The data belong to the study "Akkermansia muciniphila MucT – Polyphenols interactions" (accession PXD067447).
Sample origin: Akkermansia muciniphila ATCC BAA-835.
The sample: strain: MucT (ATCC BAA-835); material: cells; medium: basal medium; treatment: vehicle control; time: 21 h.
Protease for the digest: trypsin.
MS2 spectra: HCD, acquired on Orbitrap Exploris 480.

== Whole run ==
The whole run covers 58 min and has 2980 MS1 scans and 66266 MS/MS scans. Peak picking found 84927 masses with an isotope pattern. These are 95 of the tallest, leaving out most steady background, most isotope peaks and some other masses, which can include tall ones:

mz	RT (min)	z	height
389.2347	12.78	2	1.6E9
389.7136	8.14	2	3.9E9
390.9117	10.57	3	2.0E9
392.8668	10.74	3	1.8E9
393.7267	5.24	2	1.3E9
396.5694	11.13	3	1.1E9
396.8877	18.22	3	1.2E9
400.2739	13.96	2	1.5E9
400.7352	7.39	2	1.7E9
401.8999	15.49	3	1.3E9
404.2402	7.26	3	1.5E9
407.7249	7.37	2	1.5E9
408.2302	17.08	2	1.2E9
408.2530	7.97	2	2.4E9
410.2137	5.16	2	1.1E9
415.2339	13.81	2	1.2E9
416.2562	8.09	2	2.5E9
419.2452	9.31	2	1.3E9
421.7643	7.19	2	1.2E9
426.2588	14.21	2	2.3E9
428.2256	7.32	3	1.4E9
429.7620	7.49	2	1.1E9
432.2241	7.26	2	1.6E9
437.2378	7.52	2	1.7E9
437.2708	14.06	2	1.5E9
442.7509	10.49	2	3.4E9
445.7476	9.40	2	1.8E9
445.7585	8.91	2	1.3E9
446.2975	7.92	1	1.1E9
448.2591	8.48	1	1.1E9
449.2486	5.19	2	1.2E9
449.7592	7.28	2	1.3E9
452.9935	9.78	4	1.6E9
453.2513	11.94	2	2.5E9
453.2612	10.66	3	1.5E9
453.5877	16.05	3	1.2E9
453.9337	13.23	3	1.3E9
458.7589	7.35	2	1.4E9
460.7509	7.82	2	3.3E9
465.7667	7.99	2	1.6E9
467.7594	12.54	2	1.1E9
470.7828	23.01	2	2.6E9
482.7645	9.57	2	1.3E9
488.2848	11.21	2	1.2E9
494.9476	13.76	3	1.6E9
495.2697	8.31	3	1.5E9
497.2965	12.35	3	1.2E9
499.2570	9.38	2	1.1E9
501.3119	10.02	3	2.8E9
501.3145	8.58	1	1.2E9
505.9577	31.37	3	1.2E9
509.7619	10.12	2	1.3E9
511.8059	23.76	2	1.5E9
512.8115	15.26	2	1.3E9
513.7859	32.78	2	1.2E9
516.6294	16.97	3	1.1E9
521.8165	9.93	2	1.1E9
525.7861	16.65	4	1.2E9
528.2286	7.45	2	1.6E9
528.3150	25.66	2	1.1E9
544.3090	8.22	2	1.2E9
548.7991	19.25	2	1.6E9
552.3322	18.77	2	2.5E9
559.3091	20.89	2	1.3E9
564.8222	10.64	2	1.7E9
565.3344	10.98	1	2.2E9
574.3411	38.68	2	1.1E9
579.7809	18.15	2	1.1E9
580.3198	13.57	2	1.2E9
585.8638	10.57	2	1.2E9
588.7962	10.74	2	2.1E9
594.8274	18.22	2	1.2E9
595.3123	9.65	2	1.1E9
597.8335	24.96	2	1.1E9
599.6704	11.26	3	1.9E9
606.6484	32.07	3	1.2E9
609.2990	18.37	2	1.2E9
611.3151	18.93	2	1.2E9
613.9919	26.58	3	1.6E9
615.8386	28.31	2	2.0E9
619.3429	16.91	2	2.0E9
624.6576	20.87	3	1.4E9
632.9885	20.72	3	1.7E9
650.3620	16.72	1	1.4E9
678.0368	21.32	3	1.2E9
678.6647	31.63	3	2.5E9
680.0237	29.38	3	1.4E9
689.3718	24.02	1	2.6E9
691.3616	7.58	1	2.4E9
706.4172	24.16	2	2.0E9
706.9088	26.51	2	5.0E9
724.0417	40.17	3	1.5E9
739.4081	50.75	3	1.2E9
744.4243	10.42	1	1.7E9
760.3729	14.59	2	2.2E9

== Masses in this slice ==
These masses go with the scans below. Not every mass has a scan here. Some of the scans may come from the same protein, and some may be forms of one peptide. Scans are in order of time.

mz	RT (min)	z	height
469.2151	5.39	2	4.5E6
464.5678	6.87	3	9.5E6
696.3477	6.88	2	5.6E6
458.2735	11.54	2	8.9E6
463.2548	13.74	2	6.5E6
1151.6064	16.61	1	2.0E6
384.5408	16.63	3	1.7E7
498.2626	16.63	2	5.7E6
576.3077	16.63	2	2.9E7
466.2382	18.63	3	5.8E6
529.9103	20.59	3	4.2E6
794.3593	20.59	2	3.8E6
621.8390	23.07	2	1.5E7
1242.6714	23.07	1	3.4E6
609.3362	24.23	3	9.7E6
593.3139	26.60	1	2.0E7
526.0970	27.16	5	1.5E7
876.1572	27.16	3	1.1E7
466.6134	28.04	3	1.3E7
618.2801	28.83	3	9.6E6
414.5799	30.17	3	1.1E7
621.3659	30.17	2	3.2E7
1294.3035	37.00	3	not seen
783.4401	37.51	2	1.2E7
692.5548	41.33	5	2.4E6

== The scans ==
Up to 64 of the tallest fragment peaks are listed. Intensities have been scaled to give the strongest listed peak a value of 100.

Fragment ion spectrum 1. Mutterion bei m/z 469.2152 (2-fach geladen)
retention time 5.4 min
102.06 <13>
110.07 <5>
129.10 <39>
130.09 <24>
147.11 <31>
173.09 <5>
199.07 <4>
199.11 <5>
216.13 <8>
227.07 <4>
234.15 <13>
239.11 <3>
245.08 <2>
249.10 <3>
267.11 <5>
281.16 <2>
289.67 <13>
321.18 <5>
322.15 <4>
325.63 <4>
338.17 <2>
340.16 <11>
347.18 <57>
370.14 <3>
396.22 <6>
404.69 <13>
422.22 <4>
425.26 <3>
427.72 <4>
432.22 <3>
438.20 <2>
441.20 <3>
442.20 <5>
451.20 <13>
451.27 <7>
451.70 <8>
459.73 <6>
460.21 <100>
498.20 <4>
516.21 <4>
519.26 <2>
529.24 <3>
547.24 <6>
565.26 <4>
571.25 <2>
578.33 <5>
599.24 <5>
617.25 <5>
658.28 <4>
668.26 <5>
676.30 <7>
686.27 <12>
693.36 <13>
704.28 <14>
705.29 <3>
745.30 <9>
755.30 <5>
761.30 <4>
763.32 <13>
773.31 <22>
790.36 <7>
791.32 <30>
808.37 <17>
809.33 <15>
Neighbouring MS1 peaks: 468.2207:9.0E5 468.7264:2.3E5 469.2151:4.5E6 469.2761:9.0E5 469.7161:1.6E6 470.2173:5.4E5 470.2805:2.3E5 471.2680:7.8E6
Labelled peaks: precursor-18^2 460.21; y6^2 347.18; y1-18 129.10; y1 147.11; b7 791.32; y1-17 130.09; b7-18 773.31; y7 808.37; b6 704.28; y6 693.36; y2 234.15; y7^2 404.69; a7 763.32; a1 102.06; y5^2 289.67; b6-18 686.27; y2-18 216.13; b5-18 599.24; y5 578.33; b5 617.25; y3 321.18; b2-18 227.07; b4 516.21; y4 422.22; b4-18 498.20; y6-18^2 338.17; b2 245.08
Proposed peptide: EDDRTSSK - 0.99
Protein: DNA polymerase III subunit alpha (Amuc_0374, B2UNA1)

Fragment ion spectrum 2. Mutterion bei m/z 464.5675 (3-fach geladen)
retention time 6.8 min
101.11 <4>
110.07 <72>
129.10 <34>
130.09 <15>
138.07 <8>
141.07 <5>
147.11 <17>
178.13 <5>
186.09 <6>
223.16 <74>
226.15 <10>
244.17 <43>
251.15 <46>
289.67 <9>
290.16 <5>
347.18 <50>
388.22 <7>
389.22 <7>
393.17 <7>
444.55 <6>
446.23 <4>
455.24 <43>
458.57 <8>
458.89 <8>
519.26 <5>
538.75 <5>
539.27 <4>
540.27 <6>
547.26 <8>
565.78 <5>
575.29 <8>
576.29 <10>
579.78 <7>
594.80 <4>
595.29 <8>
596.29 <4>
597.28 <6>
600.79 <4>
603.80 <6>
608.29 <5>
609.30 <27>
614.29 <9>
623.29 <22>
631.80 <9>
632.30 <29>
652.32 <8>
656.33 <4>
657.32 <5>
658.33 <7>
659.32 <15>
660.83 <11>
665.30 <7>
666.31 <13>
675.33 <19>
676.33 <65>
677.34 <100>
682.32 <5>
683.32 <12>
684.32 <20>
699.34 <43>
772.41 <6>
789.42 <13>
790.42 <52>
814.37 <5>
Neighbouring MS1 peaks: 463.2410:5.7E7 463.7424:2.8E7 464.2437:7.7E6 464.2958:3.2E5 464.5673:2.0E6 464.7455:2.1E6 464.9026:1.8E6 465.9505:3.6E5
Compared with scan 1, the neutral mass is about 454.26 Da heavier. Shared peaks include scan 1's y1, y5^2 and y6^2. Moved by the same mass: scan 1's b2 to 699.34 (b6 here).
Labelled peaks: y6^2 347.18; b6 699.34; y1-18 129.10; b11^2 623.29; y1 147.11; y1-17 130.09; y11^2 660.83; b11-18^2 614.29; y5^2 289.67; y10-17^2 595.29; y11-17^2 652.32; precursor-17^3 458.89; precursor-18^3 458.57; b10^2 579.78; y10^2 603.80; b2 186.09; b7 814.37; y9-17^2 538.75; b6-17 682.32; imm. K 101.11; y10-18^2 594.80
Proposed peptide: ANIREDDRTSSK - 0.99
Protein: DNA polymerase III subunit alpha (Amuc_0374, B2UNA1)

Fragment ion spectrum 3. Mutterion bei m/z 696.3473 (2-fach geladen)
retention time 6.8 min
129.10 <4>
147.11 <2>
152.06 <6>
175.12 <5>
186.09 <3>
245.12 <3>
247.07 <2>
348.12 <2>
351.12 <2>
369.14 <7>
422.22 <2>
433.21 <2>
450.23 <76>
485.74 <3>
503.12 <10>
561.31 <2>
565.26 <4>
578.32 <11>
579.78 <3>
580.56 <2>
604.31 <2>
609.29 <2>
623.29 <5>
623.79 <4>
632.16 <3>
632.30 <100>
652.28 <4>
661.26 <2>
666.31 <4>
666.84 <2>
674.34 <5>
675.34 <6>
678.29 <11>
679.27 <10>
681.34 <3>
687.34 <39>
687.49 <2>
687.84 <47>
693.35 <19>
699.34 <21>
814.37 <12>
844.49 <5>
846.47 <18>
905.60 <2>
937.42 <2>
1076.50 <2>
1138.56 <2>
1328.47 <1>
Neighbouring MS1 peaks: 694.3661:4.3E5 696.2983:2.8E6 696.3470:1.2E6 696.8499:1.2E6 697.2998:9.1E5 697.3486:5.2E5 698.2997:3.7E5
The same neutral mass as scan 2, at another charge and at about the same time. Recurring here: scan 2's b2, b6, b7, b10^2, b11^2 and y1.
Labelled peaks: precursor-17^2 687.84; precursor-18^2 687.34; b6 699.34; y6 693.35; b7 814.37; y5 578.32; y6-18 675.34; b11^2 623.29; y1-18 129.10; b8^2 485.74; b10^2 579.78; b2 186.09; y8 937.42; y1 147.11; y4 422.22; y9-17 1076.50
Proposed peptide: ANIREDDRTSSK - 0.99
Protein: DNA polymerase III subunit alpha (Amuc_0374, B2UNA1)

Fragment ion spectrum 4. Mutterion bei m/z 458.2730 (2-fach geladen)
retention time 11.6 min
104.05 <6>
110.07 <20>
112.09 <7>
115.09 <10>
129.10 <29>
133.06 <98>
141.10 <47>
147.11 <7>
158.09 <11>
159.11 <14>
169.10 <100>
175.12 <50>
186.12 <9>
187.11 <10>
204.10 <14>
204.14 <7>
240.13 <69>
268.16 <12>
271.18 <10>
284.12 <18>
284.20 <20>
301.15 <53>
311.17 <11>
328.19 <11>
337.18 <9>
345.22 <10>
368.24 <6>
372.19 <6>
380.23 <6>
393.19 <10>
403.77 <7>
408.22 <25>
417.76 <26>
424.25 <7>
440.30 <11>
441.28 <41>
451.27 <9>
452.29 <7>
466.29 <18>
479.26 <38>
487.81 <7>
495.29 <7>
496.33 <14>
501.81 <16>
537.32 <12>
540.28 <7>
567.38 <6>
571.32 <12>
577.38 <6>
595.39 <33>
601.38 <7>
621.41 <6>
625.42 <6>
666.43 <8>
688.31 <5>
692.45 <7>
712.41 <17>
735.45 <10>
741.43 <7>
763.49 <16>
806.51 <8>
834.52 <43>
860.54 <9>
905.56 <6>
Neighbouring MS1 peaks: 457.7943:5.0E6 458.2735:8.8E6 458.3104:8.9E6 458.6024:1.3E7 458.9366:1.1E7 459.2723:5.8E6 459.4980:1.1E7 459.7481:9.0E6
Labelled peaks: b2-18 169.10; y1 175.12; y6-17 712.41; a2 159.11; b5 571.32; y1-17 158.09; y3-17 328.19; y3 345.22; b2 187.11; imm. R-17 112.09
Proposed peptide: SVLRDVAR - 0.85
Protein: DNA polymerase III subunit alpha (Amuc_0374, B2UNA1)
Likely also present: KKAPAVPAAPAAPAN (3+), giving y1 133.06; y2 204.10; y3 301.15; y4 372.19; b5 496.33; y6 540.28; b6 595.39; b7 692.45; b8 763.49; b9 834.52

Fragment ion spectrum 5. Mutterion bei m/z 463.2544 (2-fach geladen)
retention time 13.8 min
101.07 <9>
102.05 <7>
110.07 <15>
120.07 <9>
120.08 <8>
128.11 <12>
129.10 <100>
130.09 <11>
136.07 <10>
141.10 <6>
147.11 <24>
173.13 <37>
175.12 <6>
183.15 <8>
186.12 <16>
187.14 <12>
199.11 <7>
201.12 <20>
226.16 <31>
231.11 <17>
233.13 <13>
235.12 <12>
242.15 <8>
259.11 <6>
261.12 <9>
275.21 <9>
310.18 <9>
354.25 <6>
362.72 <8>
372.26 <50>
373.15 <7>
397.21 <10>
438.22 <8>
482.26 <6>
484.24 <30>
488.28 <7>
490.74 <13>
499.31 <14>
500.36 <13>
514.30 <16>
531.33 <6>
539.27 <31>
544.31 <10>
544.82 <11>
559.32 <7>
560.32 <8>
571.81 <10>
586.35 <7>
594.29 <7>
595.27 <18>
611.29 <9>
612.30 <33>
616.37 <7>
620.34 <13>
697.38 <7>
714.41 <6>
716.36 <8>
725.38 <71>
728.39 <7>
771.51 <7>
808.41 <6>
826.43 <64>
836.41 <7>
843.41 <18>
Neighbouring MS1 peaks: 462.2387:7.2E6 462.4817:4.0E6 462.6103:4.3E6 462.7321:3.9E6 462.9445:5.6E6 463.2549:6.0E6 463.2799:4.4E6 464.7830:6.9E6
Labelled peaks: y1-18 129.10; y6 725.38; y7 826.43; a2 173.13; y5 612.30; y4 484.24; y1 147.11; b2 201.12; y5-17 595.27; y1-17 130.09; y3 397.21; imm. Y 136.07; imm. Q 101.07; y2 310.18; y5-18 594.29; y7-18 808.41
Proposed peptide: VTLQSSYK - 0.99
Protein: DNA polymerase III subunit alpha (Amuc_0374, B2UNA1)

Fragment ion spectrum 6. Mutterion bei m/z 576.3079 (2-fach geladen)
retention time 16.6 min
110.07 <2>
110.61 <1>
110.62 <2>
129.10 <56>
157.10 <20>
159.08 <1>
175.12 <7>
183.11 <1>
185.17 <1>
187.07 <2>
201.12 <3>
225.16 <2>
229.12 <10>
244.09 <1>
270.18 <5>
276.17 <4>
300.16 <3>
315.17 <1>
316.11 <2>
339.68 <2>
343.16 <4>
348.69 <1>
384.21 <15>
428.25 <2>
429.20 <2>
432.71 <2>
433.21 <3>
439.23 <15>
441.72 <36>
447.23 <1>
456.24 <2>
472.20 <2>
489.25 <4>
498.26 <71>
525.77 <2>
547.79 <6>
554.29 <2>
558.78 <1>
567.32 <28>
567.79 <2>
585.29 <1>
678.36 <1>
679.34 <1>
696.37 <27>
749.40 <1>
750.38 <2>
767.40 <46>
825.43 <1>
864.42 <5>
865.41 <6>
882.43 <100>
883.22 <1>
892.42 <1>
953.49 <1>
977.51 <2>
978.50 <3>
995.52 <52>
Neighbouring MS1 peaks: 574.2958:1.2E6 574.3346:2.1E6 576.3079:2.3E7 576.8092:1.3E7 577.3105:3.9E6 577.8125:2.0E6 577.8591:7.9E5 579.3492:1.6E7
Labelled peaks: y7 882.43; y8^2 498.26; a2 129.10; y8 995.52; y6 767.40; y7^2 441.72; y4 567.32; y5 696.37; b2 157.10; y6^2 384.21; y3 439.23; internal-ID 229.12; y1 175.12; y9^2 547.79; y7-17 865.41; y7-18 864.42; b3 270.18; y2 276.17; b9^2 489.25; internal-IDA 300.16; internal-ID-28 201.12; y7-17^2 433.21; y8-17 978.50; y6-17 750.38; a5 428.25; b5 456.24; internal-DA 187.07; y5-18^2 339.68; precursor-17^2 567.79; y7-18^2 432.71; internal-DAE 316.11; y5-17 679.34; internal-DA-28 159.08; y5^2 348.69; y5-18 678.36; b6 585.29; y6-18 749.40
Proposed peptide: GVIDAEKYTR - 0.99
Protein: DNA polymerase III subunit alpha (Amuc_0374, B2UNA1)

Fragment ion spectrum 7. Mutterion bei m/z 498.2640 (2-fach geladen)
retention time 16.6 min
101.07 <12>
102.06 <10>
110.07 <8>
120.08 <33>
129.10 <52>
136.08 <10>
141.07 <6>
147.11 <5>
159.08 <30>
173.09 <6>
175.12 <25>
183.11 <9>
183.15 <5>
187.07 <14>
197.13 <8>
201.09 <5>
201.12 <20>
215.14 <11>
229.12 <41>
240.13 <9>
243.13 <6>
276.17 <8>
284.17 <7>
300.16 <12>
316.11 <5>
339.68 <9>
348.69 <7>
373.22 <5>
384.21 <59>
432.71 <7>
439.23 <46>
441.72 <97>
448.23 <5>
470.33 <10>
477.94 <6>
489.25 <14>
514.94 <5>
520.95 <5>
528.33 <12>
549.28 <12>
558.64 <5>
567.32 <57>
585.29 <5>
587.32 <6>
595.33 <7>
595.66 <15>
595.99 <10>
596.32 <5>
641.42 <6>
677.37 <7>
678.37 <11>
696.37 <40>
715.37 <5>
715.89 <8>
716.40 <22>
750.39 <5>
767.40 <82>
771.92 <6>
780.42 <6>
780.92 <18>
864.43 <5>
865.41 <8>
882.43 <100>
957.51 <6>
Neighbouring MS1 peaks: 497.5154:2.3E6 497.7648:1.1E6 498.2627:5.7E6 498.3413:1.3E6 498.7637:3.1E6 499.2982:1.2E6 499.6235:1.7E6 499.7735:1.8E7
Against scan 6, this peptide measures about 156.09 Da lighter. The two peak together, so the shorter may have broken off the longer in the ion source. Recurring here: that scan's y3, y4, y5, y5^2, y6, y6^2, y7 and y7^2. Moved by the same mass: that scan's b5 to 300.16 (b3 here).
Labelled peaks: y7 882.43; y7^2 441.72; y6 767.40; y6^2 384.21; y4 567.32; y3 439.23; b2 229.12; y5 696.37; internal-DA-28 159.08; y1 175.12; a2 201.12; precursor-18^2 489.25; internal-DA 187.07; b3 300.16; imm. E 102.06; imm. Y 136.08; y5-18^2 339.68; y2 276.17; y7-17 865.41; y5^2 348.69; y4^2 284.17; y7-18^2 432.71; internal-AE-28 173.09; internal-DAE 316.11; y7-18 864.43; internal-AE 201.09
Proposed peptide: IDAEKYTR - 0.99
Protein: DNA polymerase III subunit alpha (Amuc_0374, B2UNA1)

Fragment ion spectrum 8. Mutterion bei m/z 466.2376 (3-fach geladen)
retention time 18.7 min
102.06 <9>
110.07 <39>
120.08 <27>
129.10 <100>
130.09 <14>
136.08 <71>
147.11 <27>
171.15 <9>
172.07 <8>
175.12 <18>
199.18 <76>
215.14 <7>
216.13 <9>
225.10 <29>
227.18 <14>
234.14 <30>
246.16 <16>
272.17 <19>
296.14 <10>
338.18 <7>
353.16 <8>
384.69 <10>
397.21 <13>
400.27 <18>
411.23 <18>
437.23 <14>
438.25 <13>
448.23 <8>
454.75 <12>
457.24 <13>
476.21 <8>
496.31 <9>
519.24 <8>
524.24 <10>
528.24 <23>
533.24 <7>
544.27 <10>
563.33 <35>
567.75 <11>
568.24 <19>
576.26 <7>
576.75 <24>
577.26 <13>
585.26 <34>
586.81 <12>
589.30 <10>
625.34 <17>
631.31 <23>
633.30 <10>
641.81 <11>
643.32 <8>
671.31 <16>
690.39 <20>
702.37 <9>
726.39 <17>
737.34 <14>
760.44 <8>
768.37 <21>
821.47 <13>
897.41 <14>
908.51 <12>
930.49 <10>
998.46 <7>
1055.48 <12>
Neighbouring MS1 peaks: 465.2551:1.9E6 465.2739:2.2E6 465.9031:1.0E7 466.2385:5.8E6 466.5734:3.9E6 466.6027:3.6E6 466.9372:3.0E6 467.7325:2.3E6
Labelled peaks: imm. Y 136.08; imm. H 110.07; y4 563.33; b2 225.10; imm. F 120.08; y2 272.17; y3 400.27; y1 175.12; y5 726.39; b6 671.31; y6^2 437.23; y9^2 586.81; b5 524.24; y7 930.49; imm. E 102.06; a6 643.32; b3 338.18
Proposed peptide: SHLEGFYYKPR - 0.99
Protein: DNA polymerase III subunit alpha (Amuc_0374, B2UNA1)
Likely also present: LLNGTEHSFYSK (3+), giving y1 147.11; b2 227.18; y2 234.14; y3 397.21; y4 544.27; y5 631.31; y6 768.37; y7 897.41; y8 998.46; y9 1055.48

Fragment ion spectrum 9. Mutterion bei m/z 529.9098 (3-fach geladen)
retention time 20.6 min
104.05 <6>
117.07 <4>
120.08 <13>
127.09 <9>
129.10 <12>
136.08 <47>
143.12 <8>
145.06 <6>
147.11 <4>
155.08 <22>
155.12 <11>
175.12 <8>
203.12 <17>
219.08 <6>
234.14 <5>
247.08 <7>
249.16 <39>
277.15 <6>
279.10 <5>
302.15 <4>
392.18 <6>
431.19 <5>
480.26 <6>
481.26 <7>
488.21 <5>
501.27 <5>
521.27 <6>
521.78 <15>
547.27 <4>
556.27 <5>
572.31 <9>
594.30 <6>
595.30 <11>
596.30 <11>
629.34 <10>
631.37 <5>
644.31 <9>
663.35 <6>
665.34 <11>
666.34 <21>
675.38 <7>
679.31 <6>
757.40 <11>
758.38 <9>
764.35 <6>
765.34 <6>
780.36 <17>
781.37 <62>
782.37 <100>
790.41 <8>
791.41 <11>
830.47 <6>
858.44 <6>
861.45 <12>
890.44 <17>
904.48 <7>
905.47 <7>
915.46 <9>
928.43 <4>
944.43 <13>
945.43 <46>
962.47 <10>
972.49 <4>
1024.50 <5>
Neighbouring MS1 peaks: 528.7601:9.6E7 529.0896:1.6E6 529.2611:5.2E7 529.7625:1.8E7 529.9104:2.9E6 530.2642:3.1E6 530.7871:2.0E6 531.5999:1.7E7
Labelled peaks: imm. Y 136.08; a2 203.12; y1-18 129.10; y8 861.45; y7 790.41; y6 675.38; y12^2 679.31; imm. M 104.05; y9 1024.50; y2 234.14; y10^2 556.27; y1 147.11; y10-18^2 547.27
Proposed peptide: VMDMSYADGDRISK - 0.99
Protein: DNA polymerase III subunit alpha (Amuc_0374, B2UNA1)
Likely also present: LYDANGFTR (2+), giving y1 175.12; b2 277.15; b3 392.18; y4 480.26; y5 594.30; y6 665.34; y7 780.36

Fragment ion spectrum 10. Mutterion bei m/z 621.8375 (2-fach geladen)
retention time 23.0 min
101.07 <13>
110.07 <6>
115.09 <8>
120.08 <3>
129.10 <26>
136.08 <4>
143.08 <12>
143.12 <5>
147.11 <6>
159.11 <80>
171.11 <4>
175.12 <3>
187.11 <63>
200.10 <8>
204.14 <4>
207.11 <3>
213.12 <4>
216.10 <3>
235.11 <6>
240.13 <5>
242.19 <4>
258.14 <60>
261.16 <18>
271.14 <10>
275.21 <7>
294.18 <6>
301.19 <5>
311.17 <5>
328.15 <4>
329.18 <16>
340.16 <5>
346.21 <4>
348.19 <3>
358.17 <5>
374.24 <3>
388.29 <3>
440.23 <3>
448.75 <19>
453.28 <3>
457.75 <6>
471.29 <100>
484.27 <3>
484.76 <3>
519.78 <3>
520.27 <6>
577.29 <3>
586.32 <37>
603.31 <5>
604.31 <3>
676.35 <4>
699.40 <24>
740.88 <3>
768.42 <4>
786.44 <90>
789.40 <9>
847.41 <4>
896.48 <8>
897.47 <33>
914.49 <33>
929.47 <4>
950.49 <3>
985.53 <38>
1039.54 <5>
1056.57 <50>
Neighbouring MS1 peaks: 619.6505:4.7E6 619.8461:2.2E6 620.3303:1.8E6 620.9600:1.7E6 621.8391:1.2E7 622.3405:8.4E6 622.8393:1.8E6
Labelled peaks: y5 471.29; y8 786.44; a2 159.11; b2 187.11; b3 258.14; y11 1056.57; y10 985.53; y6 586.32; y9-17 897.47; y9 914.49; y1-18 129.10; y7 699.40; y9-18^2 448.75; y3 261.16; b4 329.18; imm. Q 101.07; internal-AA 143.08; internal-AAQ 271.14; internal-AA-28 115.09; internal-AQ 200.10; y9-18 896.48; y1 147.11; y9^2 457.75; y11-17^2 520.27; b4-18 311.17; a4 301.19; internal-AAQS 358.17; b11 1039.54; internal-VA-28 143.12; b3-18 240.13; y2 204.14; internal-VA 171.11; y4 374.24; y11-18^2 519.78; y10-17^2 484.76; y10-18^2 484.27; internal-QS 216.10
Proposed peptide: SVAAQSIDPLGGK - 0.99
Protein: DNA polymerase III subunit alpha (Amuc_0374, B2UNA1)

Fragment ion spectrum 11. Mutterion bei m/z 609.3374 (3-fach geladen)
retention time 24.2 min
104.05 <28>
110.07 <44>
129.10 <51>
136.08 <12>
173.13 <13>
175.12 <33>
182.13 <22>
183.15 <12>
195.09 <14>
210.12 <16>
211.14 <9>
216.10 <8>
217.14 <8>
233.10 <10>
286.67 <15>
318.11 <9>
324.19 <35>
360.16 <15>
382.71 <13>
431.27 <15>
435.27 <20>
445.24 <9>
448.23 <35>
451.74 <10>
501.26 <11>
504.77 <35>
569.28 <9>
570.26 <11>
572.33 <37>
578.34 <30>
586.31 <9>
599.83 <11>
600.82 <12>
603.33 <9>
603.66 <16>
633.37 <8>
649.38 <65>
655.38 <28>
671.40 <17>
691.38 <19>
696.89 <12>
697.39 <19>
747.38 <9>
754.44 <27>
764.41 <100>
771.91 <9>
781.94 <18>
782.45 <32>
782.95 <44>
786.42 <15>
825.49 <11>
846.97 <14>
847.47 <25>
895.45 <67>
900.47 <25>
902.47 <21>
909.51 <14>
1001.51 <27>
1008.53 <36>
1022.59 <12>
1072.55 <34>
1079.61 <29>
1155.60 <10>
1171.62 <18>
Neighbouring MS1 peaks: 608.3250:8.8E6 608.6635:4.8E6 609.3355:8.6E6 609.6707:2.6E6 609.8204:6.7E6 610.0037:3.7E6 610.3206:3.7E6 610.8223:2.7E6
Labelled peaks: imm. H 110.07; y4 572.33; y9 1072.55; y1 175.12; b6 655.38; y8 1001.51; b7 754.44; y7 900.47; y3 435.27; y12^2 691.38; y10 1171.62; y5 671.40; precursor-17^3 603.66; y4^2 286.67; y6 786.42; b9-17 909.51; y8^2 501.26; b8 825.49; b11 1155.60; precursor-18^3 603.33; b4 445.24; y10^2 586.31
Proposed peptide: KTNTPIVATNDVHFLR - 0.99
Protein: DNA polymerase III subunit alpha (Amuc_0374, B2UNA1)

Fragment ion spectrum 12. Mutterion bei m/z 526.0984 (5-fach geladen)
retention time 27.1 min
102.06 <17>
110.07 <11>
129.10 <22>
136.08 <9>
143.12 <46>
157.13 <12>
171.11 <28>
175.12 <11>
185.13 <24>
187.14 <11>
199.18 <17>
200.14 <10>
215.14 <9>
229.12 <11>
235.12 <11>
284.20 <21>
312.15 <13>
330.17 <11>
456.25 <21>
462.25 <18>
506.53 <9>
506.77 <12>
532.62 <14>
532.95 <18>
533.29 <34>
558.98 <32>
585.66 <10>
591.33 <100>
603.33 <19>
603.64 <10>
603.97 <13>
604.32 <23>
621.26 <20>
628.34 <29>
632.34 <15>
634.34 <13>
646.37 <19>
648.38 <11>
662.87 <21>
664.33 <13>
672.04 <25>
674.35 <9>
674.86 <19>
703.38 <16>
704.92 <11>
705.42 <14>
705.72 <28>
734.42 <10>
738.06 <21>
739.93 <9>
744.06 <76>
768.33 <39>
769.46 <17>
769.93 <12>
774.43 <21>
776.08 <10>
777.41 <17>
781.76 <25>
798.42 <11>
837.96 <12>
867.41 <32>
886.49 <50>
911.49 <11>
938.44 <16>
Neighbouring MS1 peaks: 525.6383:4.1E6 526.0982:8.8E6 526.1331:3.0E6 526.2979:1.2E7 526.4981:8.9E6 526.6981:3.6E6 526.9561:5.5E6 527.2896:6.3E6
Labelled peaks: y15^3 591.33; y19^3 744.06; y15^2 886.49; a2 143.12; y5 533.29; y14^3 558.98; b2 171.11; y18^3 705.72; y17^3 672.04; y20^3 781.76; internal-IA 185.13; b3 284.20; y7 774.43; y8^2 456.25; y6 646.37; y4 462.25; imm. E 102.06; y12^2 isotope 705.42; y16^3 634.34; internal-IDT-18 312.15; internal-IA-28 157.13; y14^2 837.96; y1 175.12; internal-ID 229.12; imm. H 110.07; internal-PH 235.12; internal-IDT 330.17; internal-TL-28 187.14; y11^2 648.38; y8 911.49; y12^2 704.92; internal-TL 215.14
Proposed peptide: IGLIDTLEPHELKQKHQIAGMVR - 0.99
Protein: DNA polymerase III subunit alpha (Amuc_0374, B2UNA1)
Likely also present: SGKYDILVATDVAAR (3+), giving y6 632.34; b6 664.33; y7 703.38; b7 777.41

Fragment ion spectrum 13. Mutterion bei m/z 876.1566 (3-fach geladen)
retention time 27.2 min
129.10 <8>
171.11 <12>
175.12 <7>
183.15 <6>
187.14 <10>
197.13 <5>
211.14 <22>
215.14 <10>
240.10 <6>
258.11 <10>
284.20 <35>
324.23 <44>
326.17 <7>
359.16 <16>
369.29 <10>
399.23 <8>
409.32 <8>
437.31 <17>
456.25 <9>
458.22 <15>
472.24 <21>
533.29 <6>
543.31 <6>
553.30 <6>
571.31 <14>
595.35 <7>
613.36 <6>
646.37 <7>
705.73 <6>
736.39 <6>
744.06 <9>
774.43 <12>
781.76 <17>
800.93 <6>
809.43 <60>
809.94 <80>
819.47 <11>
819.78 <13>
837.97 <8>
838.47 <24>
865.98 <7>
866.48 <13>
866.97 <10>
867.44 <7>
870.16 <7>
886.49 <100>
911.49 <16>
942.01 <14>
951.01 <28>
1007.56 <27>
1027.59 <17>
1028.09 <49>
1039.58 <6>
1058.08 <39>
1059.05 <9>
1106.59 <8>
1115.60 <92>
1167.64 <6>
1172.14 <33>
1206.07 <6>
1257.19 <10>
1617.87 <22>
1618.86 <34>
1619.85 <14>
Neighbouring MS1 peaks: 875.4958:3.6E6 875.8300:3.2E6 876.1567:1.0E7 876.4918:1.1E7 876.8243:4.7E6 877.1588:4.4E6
The same neutral mass as scan 12, at another charge and at about the same time. The peaks in common include that scan's y5, y6, y7, y8, y8^2, y14^2, y15^2 and y20^3.
Labelled peaks: y15^2 886.49; y19^2 1115.60; y18^2 1058.08; b3 284.20; y20^2 1172.14; y16^2 951.01; y17^2 1007.56; y22^3 838.47; y20^3 781.76; y8 911.49; y16-18^2 942.01; b2 171.11; y7 774.43; internal-TL-28 187.14; y22^2 1257.19; internal-TL 215.14; y8^2 456.25; y19-18^2 1106.59; internal-GLID 399.23; y14^2 837.97; y6 646.37; precursor-18^3 870.16; y1 175.12; b6-18 595.35; y5 533.29; b6 613.36; y10 1167.64; y9 1039.58; internal-TL-18 197.13
Proposed peptide: IGLIDTLEPHELKQKHQIAGMVR - 0.99
Protein: DNA polymerase III subunit alpha (Amuc_0374, B2UNA1)

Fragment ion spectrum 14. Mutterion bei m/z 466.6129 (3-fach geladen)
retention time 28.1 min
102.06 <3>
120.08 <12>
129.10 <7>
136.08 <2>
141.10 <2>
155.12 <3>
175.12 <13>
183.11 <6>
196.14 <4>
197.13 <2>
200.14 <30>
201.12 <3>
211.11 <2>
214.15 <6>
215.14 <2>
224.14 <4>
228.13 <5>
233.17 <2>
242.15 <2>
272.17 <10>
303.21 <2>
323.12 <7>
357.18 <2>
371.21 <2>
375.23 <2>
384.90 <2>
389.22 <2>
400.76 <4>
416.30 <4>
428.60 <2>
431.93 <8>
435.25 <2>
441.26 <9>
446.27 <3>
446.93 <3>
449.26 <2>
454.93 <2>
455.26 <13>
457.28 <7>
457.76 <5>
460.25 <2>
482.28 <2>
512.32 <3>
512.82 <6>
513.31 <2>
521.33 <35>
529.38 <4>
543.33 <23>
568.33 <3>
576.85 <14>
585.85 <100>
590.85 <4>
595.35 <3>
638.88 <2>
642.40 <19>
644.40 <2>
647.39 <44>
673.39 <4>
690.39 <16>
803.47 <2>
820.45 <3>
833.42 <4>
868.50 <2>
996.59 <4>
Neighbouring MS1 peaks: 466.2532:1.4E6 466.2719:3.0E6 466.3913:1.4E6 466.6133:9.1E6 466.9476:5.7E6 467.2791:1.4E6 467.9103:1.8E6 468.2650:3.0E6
Labelled peaks: y9^2 585.85; y8^2 521.33; a2 200.14; y10^2 642.40; y9-18^2 576.85; y1 175.12; y8-17^2 512.82; b2 228.13; y4 529.38; y6^2 400.76; y3 416.30; y8-18^2 512.32; imm. E 102.06; y10^3 428.60; b2-17 211.11; y5 644.40; b3 357.18; y2 303.21
Proposed peptide: NLEQIRDILKR - 0.99
Protein: DNA polymerase III subunit alpha (Amuc_0374, B2UNA1)
Likely also present: QLFPAISR (2+), giving b2 242.15; y3 375.23; b3 389.22; y4 446.27; y5 543.33; y6 690.39; y7 803.47

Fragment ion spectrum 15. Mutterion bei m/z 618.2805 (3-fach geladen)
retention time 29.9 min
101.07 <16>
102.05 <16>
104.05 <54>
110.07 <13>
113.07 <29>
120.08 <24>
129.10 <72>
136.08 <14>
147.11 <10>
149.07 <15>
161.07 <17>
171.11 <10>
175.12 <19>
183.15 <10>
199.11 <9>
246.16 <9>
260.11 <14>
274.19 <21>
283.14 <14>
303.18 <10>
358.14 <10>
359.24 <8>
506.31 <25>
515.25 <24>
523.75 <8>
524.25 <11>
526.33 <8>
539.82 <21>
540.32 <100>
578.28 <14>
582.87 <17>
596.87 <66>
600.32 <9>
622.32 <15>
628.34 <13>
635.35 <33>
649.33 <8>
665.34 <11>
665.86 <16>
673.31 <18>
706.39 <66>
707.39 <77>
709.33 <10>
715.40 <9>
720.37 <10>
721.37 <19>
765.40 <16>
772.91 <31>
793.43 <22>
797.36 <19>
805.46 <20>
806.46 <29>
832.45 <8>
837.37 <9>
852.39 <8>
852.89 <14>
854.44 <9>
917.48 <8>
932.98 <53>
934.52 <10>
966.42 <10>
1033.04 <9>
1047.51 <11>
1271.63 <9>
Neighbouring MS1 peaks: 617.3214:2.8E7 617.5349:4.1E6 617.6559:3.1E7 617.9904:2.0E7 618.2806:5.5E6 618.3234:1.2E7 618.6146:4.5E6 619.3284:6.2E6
Labelled peaks: -
Proposed peptide: unknown
A peptide near this m/z would explain some peaks: GMKEKDVEQVAEFIAR (3+), giving y1 175.12; y2 246.16; y3 359.24; y4 506.31; y5 635.35; y6 706.39; y7 805.46

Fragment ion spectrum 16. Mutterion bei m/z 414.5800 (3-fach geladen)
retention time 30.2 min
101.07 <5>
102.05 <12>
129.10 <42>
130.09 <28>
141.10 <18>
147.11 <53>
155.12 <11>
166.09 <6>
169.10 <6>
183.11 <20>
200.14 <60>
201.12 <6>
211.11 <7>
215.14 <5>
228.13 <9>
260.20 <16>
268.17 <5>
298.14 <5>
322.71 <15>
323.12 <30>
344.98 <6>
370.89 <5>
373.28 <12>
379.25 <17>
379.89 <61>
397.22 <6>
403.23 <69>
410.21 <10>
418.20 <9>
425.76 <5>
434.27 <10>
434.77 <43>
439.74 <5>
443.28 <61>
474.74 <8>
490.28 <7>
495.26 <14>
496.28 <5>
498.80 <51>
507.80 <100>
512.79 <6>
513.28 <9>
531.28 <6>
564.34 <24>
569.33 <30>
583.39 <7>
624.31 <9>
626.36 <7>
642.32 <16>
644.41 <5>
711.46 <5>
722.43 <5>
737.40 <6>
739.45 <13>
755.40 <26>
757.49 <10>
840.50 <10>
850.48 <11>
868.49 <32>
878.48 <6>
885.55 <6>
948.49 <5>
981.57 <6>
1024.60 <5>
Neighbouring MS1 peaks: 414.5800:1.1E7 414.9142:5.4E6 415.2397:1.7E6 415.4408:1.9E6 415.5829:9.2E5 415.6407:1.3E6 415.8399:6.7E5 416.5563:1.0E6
Compared with scan 14, this peptide measures about 156.10 Da lighter. Shared peaks include that scan's b2. Moved by the same mass, divided by the ion's charge: that scan's y2 to 147.11 (y1 here), y3 to 260.20 (y2 here), y4 to 373.28 (y3 here), y6^2 to 322.71 (y5^2 here), y8^2 to 443.28 (y7^2 here).
Labelled peaks: y8^2 507.80; y7^2 443.28; a2 200.14; y1 147.11; y8-18^2 498.80; y7-17^2 434.77; y1-18 129.10; y1-17 130.09; y9^2 564.34; y6^2 379.25; y2 260.20; y5^2 322.71; imm. E 102.05; y3 373.28; y7-18^2 434.27; y6 757.49; b2 228.13; b2-17 211.11; b6-17 737.40; y7 885.55; imm. Q 101.07; y5 644.41
Proposed peptide: NLEQIRDILK - 0.99
Protein: DNA polymerase III subunit alpha (Amuc_0374, B2UNA1)

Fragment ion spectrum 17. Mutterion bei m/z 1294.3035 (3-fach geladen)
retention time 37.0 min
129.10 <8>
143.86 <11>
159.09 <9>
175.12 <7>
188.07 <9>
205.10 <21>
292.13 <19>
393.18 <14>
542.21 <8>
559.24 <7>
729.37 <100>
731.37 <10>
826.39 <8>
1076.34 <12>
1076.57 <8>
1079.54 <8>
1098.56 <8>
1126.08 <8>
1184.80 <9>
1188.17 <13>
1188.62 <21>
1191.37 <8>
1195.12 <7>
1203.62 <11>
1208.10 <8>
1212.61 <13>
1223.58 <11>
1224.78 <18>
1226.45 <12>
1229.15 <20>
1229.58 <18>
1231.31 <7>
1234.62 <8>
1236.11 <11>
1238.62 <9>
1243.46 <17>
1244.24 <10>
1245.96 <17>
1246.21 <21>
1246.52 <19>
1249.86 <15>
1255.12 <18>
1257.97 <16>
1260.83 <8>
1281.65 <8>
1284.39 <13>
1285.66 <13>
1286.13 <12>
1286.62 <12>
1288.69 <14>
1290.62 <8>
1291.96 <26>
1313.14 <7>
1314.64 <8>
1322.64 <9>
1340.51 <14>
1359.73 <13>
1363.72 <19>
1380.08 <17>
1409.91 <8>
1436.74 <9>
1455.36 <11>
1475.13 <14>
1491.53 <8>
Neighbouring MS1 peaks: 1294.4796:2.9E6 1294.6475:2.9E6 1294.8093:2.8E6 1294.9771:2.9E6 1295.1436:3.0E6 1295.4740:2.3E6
Labelled peaks: -
Proposed peptide: unassigned

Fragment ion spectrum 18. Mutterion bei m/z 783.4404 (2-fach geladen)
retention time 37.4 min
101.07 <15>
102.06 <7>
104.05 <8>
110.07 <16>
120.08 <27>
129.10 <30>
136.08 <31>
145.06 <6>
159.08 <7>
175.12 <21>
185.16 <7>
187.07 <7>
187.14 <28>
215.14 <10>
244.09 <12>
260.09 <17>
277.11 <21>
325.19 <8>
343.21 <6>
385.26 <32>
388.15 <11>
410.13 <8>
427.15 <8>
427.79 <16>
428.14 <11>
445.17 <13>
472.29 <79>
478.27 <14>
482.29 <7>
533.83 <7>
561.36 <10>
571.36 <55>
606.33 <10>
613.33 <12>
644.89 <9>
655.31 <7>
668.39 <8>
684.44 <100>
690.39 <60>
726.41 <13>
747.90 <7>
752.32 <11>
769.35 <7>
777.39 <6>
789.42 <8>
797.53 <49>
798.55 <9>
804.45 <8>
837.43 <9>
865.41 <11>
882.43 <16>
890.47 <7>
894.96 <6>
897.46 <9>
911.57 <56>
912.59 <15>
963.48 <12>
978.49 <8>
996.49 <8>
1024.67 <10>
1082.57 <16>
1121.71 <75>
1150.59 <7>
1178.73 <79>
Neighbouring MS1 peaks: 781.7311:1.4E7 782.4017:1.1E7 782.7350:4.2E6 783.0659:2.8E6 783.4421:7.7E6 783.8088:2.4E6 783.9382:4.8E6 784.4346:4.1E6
Labelled peaks: y6 684.44; y11 1178.73; y4 472.29; y10 1121.71; y8 911.57; y5 571.36; y7 797.53; y3 385.26; y1 175.12; b3 260.09; b9 882.43; imm. Q 101.07; b5 445.17; internal-DQ 244.09; b5-17 428.14; b9-17 865.41; b4 388.15; b8-17 752.32; y10^2 561.36; y12-18^2 644.89; b10-17 978.49; internal-PLN 325.19; b5-18 427.15; b7 655.31; b8 769.35; b2 145.06
Proposed peptide: SGDQGPLNIIVSPLR - 0.99
Protein: DNA polymerase III subunit alpha (Amuc_0374, B2UNA1)

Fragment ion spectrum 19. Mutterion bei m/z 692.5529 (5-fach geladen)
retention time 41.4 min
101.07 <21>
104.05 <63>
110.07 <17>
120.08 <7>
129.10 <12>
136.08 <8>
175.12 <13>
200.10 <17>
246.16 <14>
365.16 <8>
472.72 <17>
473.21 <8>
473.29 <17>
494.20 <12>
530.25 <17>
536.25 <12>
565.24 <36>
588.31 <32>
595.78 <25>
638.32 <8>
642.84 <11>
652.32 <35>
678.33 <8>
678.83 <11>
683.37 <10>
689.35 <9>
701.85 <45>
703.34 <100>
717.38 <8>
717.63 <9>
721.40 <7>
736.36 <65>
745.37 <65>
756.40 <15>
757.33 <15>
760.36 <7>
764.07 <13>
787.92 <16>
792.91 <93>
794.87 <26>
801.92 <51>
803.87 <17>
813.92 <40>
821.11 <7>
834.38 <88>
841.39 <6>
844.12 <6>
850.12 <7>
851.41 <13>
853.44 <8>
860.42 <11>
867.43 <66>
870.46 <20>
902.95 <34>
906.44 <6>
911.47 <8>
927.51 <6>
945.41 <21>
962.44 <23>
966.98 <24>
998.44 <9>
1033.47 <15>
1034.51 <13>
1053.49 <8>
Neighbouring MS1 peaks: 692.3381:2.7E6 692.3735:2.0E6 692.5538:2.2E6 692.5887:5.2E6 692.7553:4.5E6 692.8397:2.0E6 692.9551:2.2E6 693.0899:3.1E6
Labelled peaks: y15^2 813.92; y5 565.24; b14-18^2 794.87; y16^2 870.46; imm. H 110.07; b14^2 803.87; y14^2 756.40; b15-18^2 851.41; y1 175.12; b14^3 536.25; y4 494.20; b15^2 860.42; y11^2 642.84; b12^2 678.83; y12-18^2 683.37; imm. Y 136.08; y6 678.33; y3 365.16; imm. F 120.08; b13^2 760.36; y8 906.44
Proposed peptide: PGSFVHLHNHTEYSLLDGAVHIKDLIAECSR - 0.90
Protein: DNA polymerase III subunit alpha (Amuc_0374, B2UNA1)
Likely also present: GNRENWPGAAHLVSIMAQMDDNIAR (4+), giving y2 246.16; y5 588.31; y6 703.34; b6 757.33; y7 834.38; y8 962.44; y9 1033.47; b10 1053.49

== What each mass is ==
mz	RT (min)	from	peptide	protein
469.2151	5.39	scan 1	EDDRTSSK	DNA polymerase III subunit alpha (B2UNA1)
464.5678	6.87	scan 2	ANIREDDRTSSK	DNA polymerase III subunit alpha (B2UNA1)
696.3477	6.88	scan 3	ANIREDDRTSSK	DNA polymerase III subunit alpha (B2UNA1)
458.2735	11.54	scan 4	SVLRDVAR	DNA polymerase III subunit alpha (B2UNA1)
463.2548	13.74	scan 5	VTLQSSYK	DNA polymerase III subunit alpha (B2UNA1)
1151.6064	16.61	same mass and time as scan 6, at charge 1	GVIDAEKYTR	DNA polymerase III subunit alpha (B2UNA1)
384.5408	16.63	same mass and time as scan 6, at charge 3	GVIDAEKYTR	DNA polymerase III subunit alpha (B2UNA1)
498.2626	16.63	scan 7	IDAEKYTR	DNA polymerase III subunit alpha (B2UNA1)
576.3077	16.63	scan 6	GVIDAEKYTR	DNA polymerase III subunit alpha (B2UNA1)
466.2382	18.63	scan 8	SHLEGFYYKPR	DNA polymerase III subunit alpha (B2UNA1)
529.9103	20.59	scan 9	VMDMSYADGDRISK	DNA polymerase III subunit alpha (B2UNA1)
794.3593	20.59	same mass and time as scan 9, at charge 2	VMDMSYADGDRISK	DNA polymerase III subunit alpha (B2UNA1)
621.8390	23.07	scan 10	SVAAQSIDPLGGK	DNA polymerase III subunit alpha (B2UNA1)
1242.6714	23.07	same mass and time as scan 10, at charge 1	SVAAQSIDPLGGK	DNA polymerase III subunit alpha (B2UNA1)
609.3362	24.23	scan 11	KTNTPIVATNDVHFLR	DNA polymerase III subunit alpha (B2UNA1)
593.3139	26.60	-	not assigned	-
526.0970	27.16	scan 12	IGLIDTLEPHELKQKHQIAGMVR	DNA polymerase III subunit alpha (B2UNA1)
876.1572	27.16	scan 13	IGLIDTLEPHELKQKHQIAGMVR	DNA polymerase III subunit alpha (B2UNA1)
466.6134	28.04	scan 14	NLEQIRDILKR	DNA polymerase III subunit alpha (B2UNA1)
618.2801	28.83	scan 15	not assigned	-
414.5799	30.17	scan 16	NLEQIRDILK	DNA polymerase III subunit alpha (B2UNA1)
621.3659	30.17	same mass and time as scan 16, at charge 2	NLEQIRDILK	DNA polymerase III subunit alpha (B2UNA1)
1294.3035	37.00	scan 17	not assigned	-
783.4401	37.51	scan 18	SGDQGPLNIIVSPLR	DNA polymerase III subunit alpha (B2UNA1)
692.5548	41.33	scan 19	PGSFVHLHNHTEYSLLDGAVHIKDLIAECSR	DNA polymerase III subunit alpha (B2UNA1)

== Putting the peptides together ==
- Scans 1, 2, 3, 4, 5, 6, 7, 8, 9, 10, 11, 12, 13, 14, 16, 18 and 19: 15 peptides of DNA polymerase III subunit alpha (Amuc_0374, B2UNA1). These scans cover residues 2-32, 129-139, 216-231, 462-483, 491-498, 986-1018, 1072-1096, 1102-1116 and 1121-1131 of its 1174 residues.